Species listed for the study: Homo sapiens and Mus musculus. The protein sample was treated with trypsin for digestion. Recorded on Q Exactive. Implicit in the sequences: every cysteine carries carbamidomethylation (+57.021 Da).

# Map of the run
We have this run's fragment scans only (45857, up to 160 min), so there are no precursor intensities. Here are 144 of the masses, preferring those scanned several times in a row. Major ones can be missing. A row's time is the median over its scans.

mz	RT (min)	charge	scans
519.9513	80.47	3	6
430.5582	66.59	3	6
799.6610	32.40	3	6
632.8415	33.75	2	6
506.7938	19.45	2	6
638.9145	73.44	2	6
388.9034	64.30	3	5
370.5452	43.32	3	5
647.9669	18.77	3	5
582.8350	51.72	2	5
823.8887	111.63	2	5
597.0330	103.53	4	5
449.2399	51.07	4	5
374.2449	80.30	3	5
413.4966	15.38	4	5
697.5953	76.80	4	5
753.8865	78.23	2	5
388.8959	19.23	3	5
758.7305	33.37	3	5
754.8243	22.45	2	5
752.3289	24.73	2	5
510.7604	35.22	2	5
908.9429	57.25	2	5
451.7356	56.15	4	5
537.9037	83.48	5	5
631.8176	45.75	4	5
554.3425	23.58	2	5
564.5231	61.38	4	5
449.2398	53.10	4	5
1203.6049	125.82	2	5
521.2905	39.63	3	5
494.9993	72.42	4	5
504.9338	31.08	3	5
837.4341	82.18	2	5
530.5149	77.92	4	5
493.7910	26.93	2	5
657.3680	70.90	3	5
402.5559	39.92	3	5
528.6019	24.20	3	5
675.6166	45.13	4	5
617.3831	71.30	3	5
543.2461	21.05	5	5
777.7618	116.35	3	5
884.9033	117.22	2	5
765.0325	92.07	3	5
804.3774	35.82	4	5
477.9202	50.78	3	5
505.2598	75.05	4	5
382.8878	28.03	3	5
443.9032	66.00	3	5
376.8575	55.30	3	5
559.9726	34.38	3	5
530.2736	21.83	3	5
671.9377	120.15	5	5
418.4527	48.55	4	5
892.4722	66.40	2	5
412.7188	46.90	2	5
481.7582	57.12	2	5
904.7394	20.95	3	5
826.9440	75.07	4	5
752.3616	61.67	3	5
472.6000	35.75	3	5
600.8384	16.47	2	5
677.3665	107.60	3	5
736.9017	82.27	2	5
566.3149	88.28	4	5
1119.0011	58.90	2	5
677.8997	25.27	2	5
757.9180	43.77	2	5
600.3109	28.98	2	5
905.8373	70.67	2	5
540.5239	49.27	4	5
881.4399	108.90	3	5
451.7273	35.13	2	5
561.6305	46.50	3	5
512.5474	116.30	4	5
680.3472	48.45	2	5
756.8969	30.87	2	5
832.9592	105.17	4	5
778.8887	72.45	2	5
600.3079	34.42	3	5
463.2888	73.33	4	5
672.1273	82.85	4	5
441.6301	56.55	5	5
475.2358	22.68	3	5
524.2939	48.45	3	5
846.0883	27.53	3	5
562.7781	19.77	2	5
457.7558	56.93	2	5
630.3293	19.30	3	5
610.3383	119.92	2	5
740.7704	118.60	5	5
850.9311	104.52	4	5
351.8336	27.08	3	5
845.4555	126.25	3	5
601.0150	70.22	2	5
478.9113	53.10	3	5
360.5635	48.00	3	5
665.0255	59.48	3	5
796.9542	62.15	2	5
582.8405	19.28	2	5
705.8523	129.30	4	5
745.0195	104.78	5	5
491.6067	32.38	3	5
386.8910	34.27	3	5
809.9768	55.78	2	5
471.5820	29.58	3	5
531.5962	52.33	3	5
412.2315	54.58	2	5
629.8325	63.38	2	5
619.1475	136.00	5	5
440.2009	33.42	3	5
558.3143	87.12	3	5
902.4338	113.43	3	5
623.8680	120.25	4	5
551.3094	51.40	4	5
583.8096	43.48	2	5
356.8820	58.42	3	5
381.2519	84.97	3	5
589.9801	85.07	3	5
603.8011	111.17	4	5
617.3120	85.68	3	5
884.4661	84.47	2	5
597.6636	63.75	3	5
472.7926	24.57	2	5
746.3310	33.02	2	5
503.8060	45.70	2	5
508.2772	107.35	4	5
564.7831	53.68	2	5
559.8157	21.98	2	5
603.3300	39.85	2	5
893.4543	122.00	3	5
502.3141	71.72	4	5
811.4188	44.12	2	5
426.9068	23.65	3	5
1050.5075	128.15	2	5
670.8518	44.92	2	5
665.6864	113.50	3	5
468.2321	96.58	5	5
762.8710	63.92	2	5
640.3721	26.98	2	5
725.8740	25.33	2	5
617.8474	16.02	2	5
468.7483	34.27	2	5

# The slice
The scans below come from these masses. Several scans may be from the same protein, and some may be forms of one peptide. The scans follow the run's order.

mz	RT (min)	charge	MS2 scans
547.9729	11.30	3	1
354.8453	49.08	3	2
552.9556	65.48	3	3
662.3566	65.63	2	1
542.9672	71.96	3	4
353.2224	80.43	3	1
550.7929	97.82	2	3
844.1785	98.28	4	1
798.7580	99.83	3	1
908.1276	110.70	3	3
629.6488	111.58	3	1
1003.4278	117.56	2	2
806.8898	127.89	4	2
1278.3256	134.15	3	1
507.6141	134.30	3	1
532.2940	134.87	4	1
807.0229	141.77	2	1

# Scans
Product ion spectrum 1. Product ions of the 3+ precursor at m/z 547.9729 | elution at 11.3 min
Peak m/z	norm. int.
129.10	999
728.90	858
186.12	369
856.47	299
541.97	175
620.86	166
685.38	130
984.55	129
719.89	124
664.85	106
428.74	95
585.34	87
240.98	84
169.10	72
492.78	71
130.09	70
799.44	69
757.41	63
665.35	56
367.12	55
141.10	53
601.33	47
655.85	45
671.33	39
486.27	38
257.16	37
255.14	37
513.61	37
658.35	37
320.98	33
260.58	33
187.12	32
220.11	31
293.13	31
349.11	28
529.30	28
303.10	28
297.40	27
Leading candidate: GKSEAGKKGPGRPTGSK
Conf.: very likely
Peak identities:
799.44,y8
856.47,y9
428.74,y9²⁺
984.55,y10
492.78,y10²⁺
585.34,y12²⁺
620.86,y13²⁺
685.38,y14²⁺
728.90,y15²⁺
486.27,y15³⁺
186.12,b2
658.35,b7
129.10,y1-H2O
130.09,y1-NH3
719.89,y15-H2O²⁺
169.10,b2-NH3
255.14,b3-H2O
541.97,precursor-H2O³⁺
257.16,int AGK

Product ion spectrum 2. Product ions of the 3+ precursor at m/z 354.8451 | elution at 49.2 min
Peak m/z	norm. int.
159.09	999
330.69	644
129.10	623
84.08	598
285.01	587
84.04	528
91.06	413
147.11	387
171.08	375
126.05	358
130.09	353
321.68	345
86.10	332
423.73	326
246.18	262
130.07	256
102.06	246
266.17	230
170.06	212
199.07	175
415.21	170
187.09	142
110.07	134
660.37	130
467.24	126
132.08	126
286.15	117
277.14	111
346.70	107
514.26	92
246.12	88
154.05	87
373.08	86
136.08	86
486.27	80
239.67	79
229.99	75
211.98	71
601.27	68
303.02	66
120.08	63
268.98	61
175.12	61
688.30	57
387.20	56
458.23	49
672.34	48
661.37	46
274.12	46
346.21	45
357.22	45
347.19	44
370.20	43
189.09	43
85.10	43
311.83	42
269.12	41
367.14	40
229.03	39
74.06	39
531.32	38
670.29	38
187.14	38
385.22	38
Leading candidate: ESWEREVK
Conf.: near certain
Peak identities:
147.11,y1
74.06,y1²⁺
246.18,y2
531.32,y4
266.17,y4²⁺
660.37,y5
330.69,y5²⁺
423.73,y6²⁺
467.24,y7²⁺
311.83,y7³⁺
688.30,b5
129.10,y1-H2O
130.09,y1-NH3
321.68,y5-H2O²⁺
458.23,y7-H2O²⁺
199.07,b2-H2O
670.29,b5-H2O
102.06,a1
189.09,a2
246.12,int SW-CO
274.12,int SW
286.15,int ER
385.22,int REV
514.26,int EREV
601.27,int WERE
84.04,imm. E-H2O
84.08,imm. K-NH3
159.09,imm. W

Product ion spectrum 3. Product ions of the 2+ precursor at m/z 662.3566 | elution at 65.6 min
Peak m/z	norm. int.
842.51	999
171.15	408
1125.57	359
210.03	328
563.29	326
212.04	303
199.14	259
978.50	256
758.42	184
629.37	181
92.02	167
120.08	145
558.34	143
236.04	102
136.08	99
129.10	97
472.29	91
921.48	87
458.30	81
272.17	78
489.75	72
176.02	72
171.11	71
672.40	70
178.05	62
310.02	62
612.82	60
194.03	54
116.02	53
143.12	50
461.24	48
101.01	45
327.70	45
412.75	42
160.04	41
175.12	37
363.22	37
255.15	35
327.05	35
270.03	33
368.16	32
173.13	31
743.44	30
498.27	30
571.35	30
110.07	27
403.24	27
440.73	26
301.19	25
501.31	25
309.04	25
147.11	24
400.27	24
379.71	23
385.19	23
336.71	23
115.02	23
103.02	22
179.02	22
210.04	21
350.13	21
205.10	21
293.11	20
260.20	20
Leading candidate: VVFGYEAGTKPR
Conf.: near certain
Peak identities:
175.12,y1
272.17,y2
400.27,y3
501.31,y4
558.34,y5
629.37,y6
758.42,y7
379.71,y7²⁺
921.48,y8
461.24,y8²⁺
978.50,y9
489.75,y9²⁺
1125.57,y10
563.29,y10²⁺
612.82,y11²⁺
199.14,b2
403.24,b4
255.15,y2-NH3
171.15,a2
205.10,int FG
293.11,int YE
350.13,int GYE
368.16,int FGY
120.08,imm. F
136.08,imm. Y

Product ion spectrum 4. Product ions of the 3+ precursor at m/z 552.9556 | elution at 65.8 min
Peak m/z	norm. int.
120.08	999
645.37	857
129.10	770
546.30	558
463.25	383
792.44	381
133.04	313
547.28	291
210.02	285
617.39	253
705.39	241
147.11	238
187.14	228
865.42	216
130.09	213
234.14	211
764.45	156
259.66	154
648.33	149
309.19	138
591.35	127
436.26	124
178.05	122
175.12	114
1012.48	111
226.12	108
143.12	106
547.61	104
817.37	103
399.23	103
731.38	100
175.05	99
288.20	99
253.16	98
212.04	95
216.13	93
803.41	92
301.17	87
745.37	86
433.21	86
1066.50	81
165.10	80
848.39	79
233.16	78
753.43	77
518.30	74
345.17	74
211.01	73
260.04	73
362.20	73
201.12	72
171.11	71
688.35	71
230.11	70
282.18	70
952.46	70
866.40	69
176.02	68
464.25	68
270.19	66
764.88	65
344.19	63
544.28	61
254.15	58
Leading candidate: LREFVFCNKTQSK
Conf.: near certain
Peak identities:
147.11,y1
234.14,y2
362.20,y3
463.25,y4
591.35,y5
705.39,y6
865.42,y7
433.21,y7²⁺
1012.48,y8
270.19,b2
399.23,b3
546.30,b4
645.37,b5
792.44,b6
952.46,b7
1066.50,b8
648.33,b10²⁺
129.10,y1-H2O
130.09,y1-NH3
216.13,y2-H2O
344.19,y3-H2O
345.17,y3-NH3
848.39,y7-NH3
253.16,b2-NH3
547.28,precursor-NH3³⁺
230.11,int TQ
120.08,imm. F
133.04,imm. C(cam)

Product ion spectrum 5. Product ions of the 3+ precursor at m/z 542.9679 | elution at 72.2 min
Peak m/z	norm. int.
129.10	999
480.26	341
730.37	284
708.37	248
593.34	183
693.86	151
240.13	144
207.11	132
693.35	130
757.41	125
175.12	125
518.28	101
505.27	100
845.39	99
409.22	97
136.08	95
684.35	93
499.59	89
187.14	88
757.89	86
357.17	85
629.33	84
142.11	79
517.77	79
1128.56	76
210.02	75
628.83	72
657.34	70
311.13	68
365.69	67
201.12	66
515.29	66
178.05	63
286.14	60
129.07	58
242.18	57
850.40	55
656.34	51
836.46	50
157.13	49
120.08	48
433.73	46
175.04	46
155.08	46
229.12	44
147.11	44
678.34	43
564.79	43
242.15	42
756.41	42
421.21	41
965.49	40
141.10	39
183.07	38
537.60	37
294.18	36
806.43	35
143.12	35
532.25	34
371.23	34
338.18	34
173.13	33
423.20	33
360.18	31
Leading candidate: LKEKYEKDIAAYR
Conf.: near certain
Peak identities:
175.12,y1
338.18,y2
409.22,y3
480.26,y4
593.34,y5
708.37,y6
836.46,y7
965.49,y8
1128.56,y9
564.79,y9²⁺
628.83,y10²⁺
693.35,y11²⁺
757.41,y12²⁺
505.27,y12³⁺
242.18,b2
371.23,b3
517.77,b8²⁺
684.35,y11-H2O²⁺
421.21,int EKY
136.08,imm. Y
629.33,y10²⁺ isotope

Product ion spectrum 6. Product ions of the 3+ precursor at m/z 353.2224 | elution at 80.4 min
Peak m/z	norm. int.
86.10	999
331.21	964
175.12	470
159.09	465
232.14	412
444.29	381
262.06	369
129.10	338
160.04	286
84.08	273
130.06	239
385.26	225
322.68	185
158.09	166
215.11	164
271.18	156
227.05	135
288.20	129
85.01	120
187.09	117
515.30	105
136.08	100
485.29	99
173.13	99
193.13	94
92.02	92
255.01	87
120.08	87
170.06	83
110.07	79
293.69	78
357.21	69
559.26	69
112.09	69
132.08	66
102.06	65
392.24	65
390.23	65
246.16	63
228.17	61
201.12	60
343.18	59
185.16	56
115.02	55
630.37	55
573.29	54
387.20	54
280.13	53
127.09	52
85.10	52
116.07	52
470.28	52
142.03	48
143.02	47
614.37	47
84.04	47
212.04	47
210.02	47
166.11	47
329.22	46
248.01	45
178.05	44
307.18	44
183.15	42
Leading candidate: VKTVWLVGR
Conf.: very likely
Runners-up: VKTVWIVGR (long shot)
Leucine and isoleucine cannot be told apart here.
Peak identities for the first candidate:
175.12,y1
232.14,y2
331.21,y3
166.11,y3²⁺
444.29,y4
630.37,y5
228.17,b2
329.22,b3
614.37,b5
158.09,y1-NH3
215.11,y2-NH3
307.18,y5-NH3²⁺
173.13,int TV-CO
201.12,int TV
387.20,int TVW
515.30,int KTVW
84.08,imm. K-NH3
86.10,imm. L/I
112.09,imm. R-NH3
159.09,imm. W

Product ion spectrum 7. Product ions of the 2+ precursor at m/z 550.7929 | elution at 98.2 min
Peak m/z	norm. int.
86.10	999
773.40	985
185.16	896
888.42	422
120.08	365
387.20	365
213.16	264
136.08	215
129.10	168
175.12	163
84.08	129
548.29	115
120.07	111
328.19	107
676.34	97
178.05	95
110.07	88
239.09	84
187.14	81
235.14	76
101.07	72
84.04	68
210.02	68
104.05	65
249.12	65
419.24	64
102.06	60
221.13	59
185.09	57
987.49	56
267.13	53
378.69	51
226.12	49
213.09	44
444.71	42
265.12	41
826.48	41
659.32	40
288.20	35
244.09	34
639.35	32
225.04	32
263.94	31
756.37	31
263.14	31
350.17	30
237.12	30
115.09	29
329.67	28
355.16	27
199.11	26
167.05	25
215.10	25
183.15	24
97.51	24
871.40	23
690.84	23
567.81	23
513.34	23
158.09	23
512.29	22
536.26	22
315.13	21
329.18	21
Leading candidate: LVDPQEMLR
Conf.: near certain
Peak identities:
175.12,y1
288.20,y2
419.24,y3
548.29,y4
676.34,y5
773.40,y6
387.20,y6²⁺
888.42,y7
444.71,y7²⁺
987.49,y8
213.16,b2
328.19,b3
158.09,y1-NH3
659.32,y5-NH3
329.67,y5-H2O²⁺
756.37,y6-NH3
378.69,y6-NH3²⁺
871.40,y7-NH3
185.16,a2
185.09,int DP-CO
213.09,int DP
215.10,int VD
226.12,int PQ
355.16,int PQE
84.04,imm. E-H2O
86.10,imm. L/I
101.07,imm. Q
102.06,imm. E
104.05,imm. M

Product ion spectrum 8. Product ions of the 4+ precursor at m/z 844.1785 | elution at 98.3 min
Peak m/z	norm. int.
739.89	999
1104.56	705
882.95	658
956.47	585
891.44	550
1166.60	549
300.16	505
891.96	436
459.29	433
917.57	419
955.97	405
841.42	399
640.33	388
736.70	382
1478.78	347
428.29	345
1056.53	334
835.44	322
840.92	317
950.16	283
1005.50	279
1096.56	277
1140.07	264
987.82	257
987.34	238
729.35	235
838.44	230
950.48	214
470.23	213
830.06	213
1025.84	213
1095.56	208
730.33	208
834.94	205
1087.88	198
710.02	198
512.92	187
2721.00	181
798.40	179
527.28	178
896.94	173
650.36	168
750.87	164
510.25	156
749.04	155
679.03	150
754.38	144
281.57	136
Leading candidate: IGELNPEDKVAPTVETSDPYADDPVRHPALK
Conf.: very likely
Peak identities:
428.29,y4
917.57,y8
459.29,y8²⁺
1478.78,y13
739.89,y13²⁺
840.92,y15²⁺
891.44,y16²⁺
955.97,y17²⁺
1005.50,y18²⁺
1104.56,y20²⁺
736.70,y20³⁺
1140.07,y21²⁺
987.82,y27³⁺
300.16,b3
527.28,b5
1095.56,b10
1166.60,b11
510.25,b5-NH3
838.44,b16-H2O²⁺
640.33,int PEDKVA
841.42,y15²⁺ isotope
956.47,y17²⁺ isotope
1096.56,b10 isotope

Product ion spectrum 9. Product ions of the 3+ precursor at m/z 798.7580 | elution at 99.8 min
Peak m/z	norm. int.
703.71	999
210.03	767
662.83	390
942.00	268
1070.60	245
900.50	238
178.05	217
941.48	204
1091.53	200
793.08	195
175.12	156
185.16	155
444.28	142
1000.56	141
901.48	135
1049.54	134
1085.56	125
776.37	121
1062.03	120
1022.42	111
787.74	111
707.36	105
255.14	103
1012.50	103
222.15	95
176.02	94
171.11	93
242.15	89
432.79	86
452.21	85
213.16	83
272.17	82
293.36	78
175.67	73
Leading candidate: GLDARPEVTRNDVAPTLMSVPR
Conf.: very likely
Peak identities:
175.12,y1
272.17,y2
900.50,y8
1070.60,y10
941.48,y17²⁺
703.71,y19³⁺
171.11,b2
662.83,b12²⁺
1012.50,b19²⁺
1062.03,b20²⁺
255.14,y2-NH3
793.08,precursor-NH3³⁺

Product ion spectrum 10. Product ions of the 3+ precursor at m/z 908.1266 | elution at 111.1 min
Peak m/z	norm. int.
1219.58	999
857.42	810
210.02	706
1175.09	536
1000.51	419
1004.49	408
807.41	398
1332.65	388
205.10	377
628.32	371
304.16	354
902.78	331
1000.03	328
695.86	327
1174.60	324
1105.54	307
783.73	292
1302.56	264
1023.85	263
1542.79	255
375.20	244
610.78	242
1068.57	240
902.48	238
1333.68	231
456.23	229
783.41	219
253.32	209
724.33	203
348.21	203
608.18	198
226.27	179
Leading candidate: FGVAPDHPEVKNVINTFTQTAHSGR
Conf.: near certain
Peak identities:
456.23,y4
628.32,y6
857.42,y8
1004.49,y9
1105.54,y10
1219.58,y11
1332.65,y12
1000.03,y18²⁺
1068.57,y19²⁺
1174.60,y21²⁺
205.10,b2
304.16,b3
375.20,b4
724.33,b7
695.86,b13²⁺

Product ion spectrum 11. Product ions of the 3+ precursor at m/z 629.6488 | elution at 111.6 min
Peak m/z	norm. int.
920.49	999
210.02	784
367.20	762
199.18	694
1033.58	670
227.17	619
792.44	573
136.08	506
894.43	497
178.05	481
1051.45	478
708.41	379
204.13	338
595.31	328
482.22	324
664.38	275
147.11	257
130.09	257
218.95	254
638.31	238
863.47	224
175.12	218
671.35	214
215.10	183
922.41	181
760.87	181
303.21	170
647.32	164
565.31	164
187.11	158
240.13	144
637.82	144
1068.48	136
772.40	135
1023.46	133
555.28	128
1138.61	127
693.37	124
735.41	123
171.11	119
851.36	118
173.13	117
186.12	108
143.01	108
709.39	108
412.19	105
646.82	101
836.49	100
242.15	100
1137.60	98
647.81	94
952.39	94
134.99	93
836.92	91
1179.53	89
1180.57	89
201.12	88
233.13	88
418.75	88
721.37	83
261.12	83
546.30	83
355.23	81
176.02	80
Leading candidate: VDEMRGYAEKLIDYGK
Conf.: near certain
Peak identities:
147.11,y1
204.13,y2
367.20,y3
482.22,y4
595.31,y5
836.49,y7
418.75,y7²⁺
772.40,y13²⁺
836.92,y14²⁺
894.43,y15²⁺
215.10,b2
851.36,b7
922.41,b8
1051.45,b9
646.82,b11²⁺
760.87,b13²⁺
130.09,y1-NH3
186.12,y2-H2O
637.82,b11-H2O²⁺
187.11,a2
136.08,imm. Y
Probably mixed in: LLLGAGAVAYGVR [z=2] - y1 175.12, b2 227.17, y5 565.31, y6 664.38, y7 735.41, y8 792.44, y9 863.47, y10 920.49, y11 1033.58

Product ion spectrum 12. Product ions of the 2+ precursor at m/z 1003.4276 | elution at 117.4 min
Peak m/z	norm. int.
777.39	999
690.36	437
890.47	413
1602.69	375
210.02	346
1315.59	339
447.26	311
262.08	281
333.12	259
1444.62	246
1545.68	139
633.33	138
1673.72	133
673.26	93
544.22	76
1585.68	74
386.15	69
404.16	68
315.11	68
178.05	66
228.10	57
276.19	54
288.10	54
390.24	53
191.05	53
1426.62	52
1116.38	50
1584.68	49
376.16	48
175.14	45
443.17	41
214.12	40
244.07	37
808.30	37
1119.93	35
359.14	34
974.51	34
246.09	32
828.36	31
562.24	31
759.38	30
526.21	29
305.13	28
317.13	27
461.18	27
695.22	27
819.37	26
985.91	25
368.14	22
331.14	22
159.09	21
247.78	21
Leading candidate: unknown

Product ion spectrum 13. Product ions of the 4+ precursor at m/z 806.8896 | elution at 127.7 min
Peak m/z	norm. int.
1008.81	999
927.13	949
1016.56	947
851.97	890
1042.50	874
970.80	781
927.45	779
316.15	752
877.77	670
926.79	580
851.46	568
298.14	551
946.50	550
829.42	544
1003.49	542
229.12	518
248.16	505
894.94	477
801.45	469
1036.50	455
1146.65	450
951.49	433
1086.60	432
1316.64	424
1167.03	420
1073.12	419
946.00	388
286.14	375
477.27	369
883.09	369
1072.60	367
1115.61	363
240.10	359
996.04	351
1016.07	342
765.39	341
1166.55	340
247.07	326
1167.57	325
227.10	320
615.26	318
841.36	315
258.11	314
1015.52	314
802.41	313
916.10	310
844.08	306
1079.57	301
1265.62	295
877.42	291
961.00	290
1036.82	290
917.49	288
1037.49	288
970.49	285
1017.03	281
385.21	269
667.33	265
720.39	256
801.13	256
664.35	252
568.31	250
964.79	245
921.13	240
Leading candidate: VTDMFTDQEKQLMETTTEFTKKDTQTK
Conf.: near certain
Peak identities:
248.16,y2
477.27,y4
720.39,y6
829.42,y14²⁺
894.94,y15²⁺
951.49,y16²⁺
1015.52,y17²⁺
1079.57,y18²⁺
1265.62,y21²⁺
844.08,y21³⁺
877.77,y22³⁺
926.79,y23³⁺
970.49,y24³⁺
1008.81,y25³⁺
1042.50,y26³⁺
316.15,b3
298.14,b3-H2O

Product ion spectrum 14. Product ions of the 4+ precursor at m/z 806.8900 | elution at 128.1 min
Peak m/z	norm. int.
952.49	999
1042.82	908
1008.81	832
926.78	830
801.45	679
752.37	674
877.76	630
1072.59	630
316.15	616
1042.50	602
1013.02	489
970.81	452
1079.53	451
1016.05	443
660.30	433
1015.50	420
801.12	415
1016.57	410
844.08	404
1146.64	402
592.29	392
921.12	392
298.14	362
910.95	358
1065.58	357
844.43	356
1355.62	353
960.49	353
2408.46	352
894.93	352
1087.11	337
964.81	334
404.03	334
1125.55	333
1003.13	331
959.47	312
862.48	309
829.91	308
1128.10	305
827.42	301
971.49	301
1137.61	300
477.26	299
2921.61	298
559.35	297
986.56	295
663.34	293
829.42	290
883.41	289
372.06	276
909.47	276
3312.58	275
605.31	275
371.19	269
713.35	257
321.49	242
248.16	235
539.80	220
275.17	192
Same precursor as scan 13 and at about the same time. The peaks in common include scan 13's y14²⁺, y15²⁺, y17²⁺, y21³⁺, y22³⁺, y23³⁺, y25³⁺ and y26³⁺.
Leading candidate: VTDMFTDQEKQLMETTTEFTKKDTQTK
Conf.: very likely
Peak identities:
248.16,y2
592.29,y5
829.42,y14²⁺
894.93,y15²⁺
1015.50,y17²⁺
844.08,y21³⁺
877.76,y22³⁺
926.78,y23³⁺
1008.81,y25³⁺
1042.50,y26³⁺
316.15,b3
539.80,y9-H2O²⁺
298.14,b3-H2O

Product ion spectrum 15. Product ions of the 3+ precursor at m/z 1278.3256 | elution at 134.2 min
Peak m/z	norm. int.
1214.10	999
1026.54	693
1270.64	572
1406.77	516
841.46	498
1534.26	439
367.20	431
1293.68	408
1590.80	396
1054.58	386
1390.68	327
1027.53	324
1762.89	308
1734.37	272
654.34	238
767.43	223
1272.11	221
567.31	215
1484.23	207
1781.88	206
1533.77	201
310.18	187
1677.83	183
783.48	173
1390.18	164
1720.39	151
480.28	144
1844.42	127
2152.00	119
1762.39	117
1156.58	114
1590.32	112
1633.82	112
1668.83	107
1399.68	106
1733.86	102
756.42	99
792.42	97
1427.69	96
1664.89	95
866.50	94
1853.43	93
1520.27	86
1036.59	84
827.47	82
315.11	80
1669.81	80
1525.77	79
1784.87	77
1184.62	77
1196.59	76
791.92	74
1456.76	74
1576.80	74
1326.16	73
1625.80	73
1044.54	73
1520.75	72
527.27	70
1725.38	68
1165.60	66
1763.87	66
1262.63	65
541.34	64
Leading candidate: LAVTRLEGVDEATRAVPTGDMEDLPCGLVLSSIGYK
Conf.: near certain
Peak identities:
310.18,y2
367.20,y3
480.28,y4
567.31,y5
654.34,y6
767.43,y7
866.50,y8
1036.59,y10
1293.68,y12
1406.77,y13
1781.88,y16
2152.00,y20
1390.18,y26²⁺
541.34,b5
783.48,b7
1054.58,b10
756.42,b14²⁺
791.92,b15²⁺
841.46,b16²⁺
1026.54,b20²⁺
1156.58,b22²⁺
1214.10,b23²⁺
1270.64,b24²⁺
1427.69,b27²⁺
1484.23,b28²⁺
1533.77,b29²⁺
1590.32,b30²⁺
1633.82,b31²⁺
1733.86,b33²⁺
1762.39,b34²⁺
1763.87,y16-H2O
1165.60,b11-H2O
1664.89,b16-NH3
1390.68,b26-NH3²⁺
1668.83,b32-NH3²⁺
1725.38,b33-NH3²⁺
315.11,int PCG
792.42,b15²⁺ isotope
1534.26,b29²⁺ isotope
1734.37,b33²⁺ isotope
1762.89,b34²⁺ isotope

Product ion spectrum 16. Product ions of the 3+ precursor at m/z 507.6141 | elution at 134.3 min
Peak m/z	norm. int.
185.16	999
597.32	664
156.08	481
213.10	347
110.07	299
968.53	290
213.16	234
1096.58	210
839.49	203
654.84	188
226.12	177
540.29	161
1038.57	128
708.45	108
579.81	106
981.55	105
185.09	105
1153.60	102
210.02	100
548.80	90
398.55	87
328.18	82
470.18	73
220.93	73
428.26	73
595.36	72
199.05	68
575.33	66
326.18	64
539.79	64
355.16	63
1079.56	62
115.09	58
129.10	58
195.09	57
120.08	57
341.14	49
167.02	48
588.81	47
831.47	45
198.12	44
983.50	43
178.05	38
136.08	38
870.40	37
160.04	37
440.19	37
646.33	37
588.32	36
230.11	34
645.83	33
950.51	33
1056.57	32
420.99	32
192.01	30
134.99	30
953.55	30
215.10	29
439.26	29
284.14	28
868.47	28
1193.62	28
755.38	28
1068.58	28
Relative to scan 7, this peptide measures about 420.25 Da heavier. Recurring here: scan 7's b2 and b3. Moved by the same mass: that scan's y1 to 595.36 (y5 here), y2 to 708.45 (y6 here), y3 to 839.49 (y7 here), y4 to 968.53 (y8 here), y5 to 1096.58 (y9 here).
Leading candidate: LVDPQEMLRLLGH
Conf.: near certain
Peak identities:
156.08,y1
213.10,y2
326.18,y3
439.26,y4
595.36,y5
708.45,y6
839.49,y7
968.53,y8
1096.58,y9
548.80,y9²⁺
597.32,y10²⁺
398.55,y10³⁺
654.84,y11²⁺
213.16,b2
328.18,b3
195.09,y2-H2O
950.51,y8-H2O
1079.56,y9-NH3
539.79,y9-H2O²⁺
540.29,y9-NH3²⁺
588.32,y10-H2O²⁺
588.81,y10-NH3²⁺
645.83,y11-H2O²⁺
185.16,a2
198.12,int PQ-CO
215.10,int VD
226.12,int PQ
341.14,int DPQ
355.16,int PQE
470.18,int DPQE
755.38,int PQEMLR
110.07,imm. H
646.33,y11-H2O²⁺ isotope

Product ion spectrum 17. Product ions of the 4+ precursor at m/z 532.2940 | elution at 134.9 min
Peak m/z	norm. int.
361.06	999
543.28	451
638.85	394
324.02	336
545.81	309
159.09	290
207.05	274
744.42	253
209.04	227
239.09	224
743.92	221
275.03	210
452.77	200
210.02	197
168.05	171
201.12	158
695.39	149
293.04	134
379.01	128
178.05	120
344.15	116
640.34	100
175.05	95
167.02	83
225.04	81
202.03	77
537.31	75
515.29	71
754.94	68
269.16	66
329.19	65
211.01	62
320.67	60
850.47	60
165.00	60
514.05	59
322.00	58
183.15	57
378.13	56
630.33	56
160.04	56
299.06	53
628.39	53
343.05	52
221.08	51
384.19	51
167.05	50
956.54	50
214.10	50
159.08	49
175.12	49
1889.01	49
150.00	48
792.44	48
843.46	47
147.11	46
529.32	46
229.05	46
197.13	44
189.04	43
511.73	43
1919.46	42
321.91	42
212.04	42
Leading candidate: KEGDLPPLWWYIVTRPR
Conf.: near certain
Peak identities:
175.12,y1
529.32,y4
628.39,y5
452.77,y7²⁺
545.81,y8²⁺
638.85,y9²⁺
695.39,y10²⁺
743.92,y11²⁺
792.44,y12²⁺
543.28,b5
320.67,b6²⁺
850.47,b8
159.09,imm. W
744.42,y11²⁺ isotope

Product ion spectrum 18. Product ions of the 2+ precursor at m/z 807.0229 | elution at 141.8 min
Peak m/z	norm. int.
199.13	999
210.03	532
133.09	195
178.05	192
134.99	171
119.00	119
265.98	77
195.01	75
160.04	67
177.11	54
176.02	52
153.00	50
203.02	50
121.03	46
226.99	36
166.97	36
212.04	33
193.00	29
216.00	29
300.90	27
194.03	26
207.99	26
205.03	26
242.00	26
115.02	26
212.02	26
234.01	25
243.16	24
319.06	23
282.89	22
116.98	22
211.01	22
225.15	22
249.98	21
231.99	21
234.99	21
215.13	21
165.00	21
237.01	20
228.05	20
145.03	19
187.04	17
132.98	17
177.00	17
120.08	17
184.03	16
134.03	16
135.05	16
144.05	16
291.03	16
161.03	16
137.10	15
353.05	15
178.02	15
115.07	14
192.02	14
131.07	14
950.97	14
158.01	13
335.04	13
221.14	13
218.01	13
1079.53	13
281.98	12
Leading candidate: no reliable match

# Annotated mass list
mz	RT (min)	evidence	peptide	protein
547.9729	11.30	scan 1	GKSEAGKKGPGRPTGSK	HMGB2
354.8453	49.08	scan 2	ESWEREVK	NDUFB9
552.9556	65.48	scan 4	LREFVFCNKTQSK	MRPL35
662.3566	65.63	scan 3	VVFGYEAGTKPR	TMEM126B
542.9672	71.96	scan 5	LKEKYEKDIAAYR	HMGB2 (or a close relative)
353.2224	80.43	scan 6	VKTVWLVGR	FDXR
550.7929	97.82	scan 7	LVDPQEMLR	FDXR
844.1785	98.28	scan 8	IGELNPEDKVAPTVETSDPYADDPVRHPALK	SUOX
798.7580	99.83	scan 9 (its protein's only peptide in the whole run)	GLDARPEVTRNDVAPTLMSVPR	CDH1 (rests on one peptide)
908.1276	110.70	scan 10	FGVAPDHPEVKNVINTFTQTAHSGR	FDXR
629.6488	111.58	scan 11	VDEMRGYAEKLIDYGK	MRPL17
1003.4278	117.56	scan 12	unassigned	-
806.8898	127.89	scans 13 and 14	VTDMFTDQEKQLMETTTEFTKKDTQTK	CCDC90B
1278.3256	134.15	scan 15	LAVTRLEGVDEATRAVPTGDMEDLPCGLVLSSIGYK	FDXR
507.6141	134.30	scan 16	LVDPQEMLRLLGH	FDXR
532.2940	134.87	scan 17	KEGDLPPLWWYIVTRPR	NDUFB9
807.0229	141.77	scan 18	unassigned	-

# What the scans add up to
- Scans 1 and 5: 2 peptides of High mobility group protein B2 (HMGB2, P26583). These scans cover residues 151-163 and 166-182 of its 209 residues. 1 of the peptides could also come from a close relative.
- Scans 2 and 17: 2 peptides of NADH dehydrogenase [ubiquinone] 1 beta subcomplex subunit 9 (NDUFB9, Q9Y6M9). These scans cover residues 131-138 and 159-175 of its 179 residues.
- Scans 6, 7, 10, 15 and 16: 5 peptides of NADPH:adrenodoxin oxidoreductase, mitochondrial (FDXR, P22570). These scans cover residues 80-104, 220-228, 328-363 and 479-491 of its 491 residues.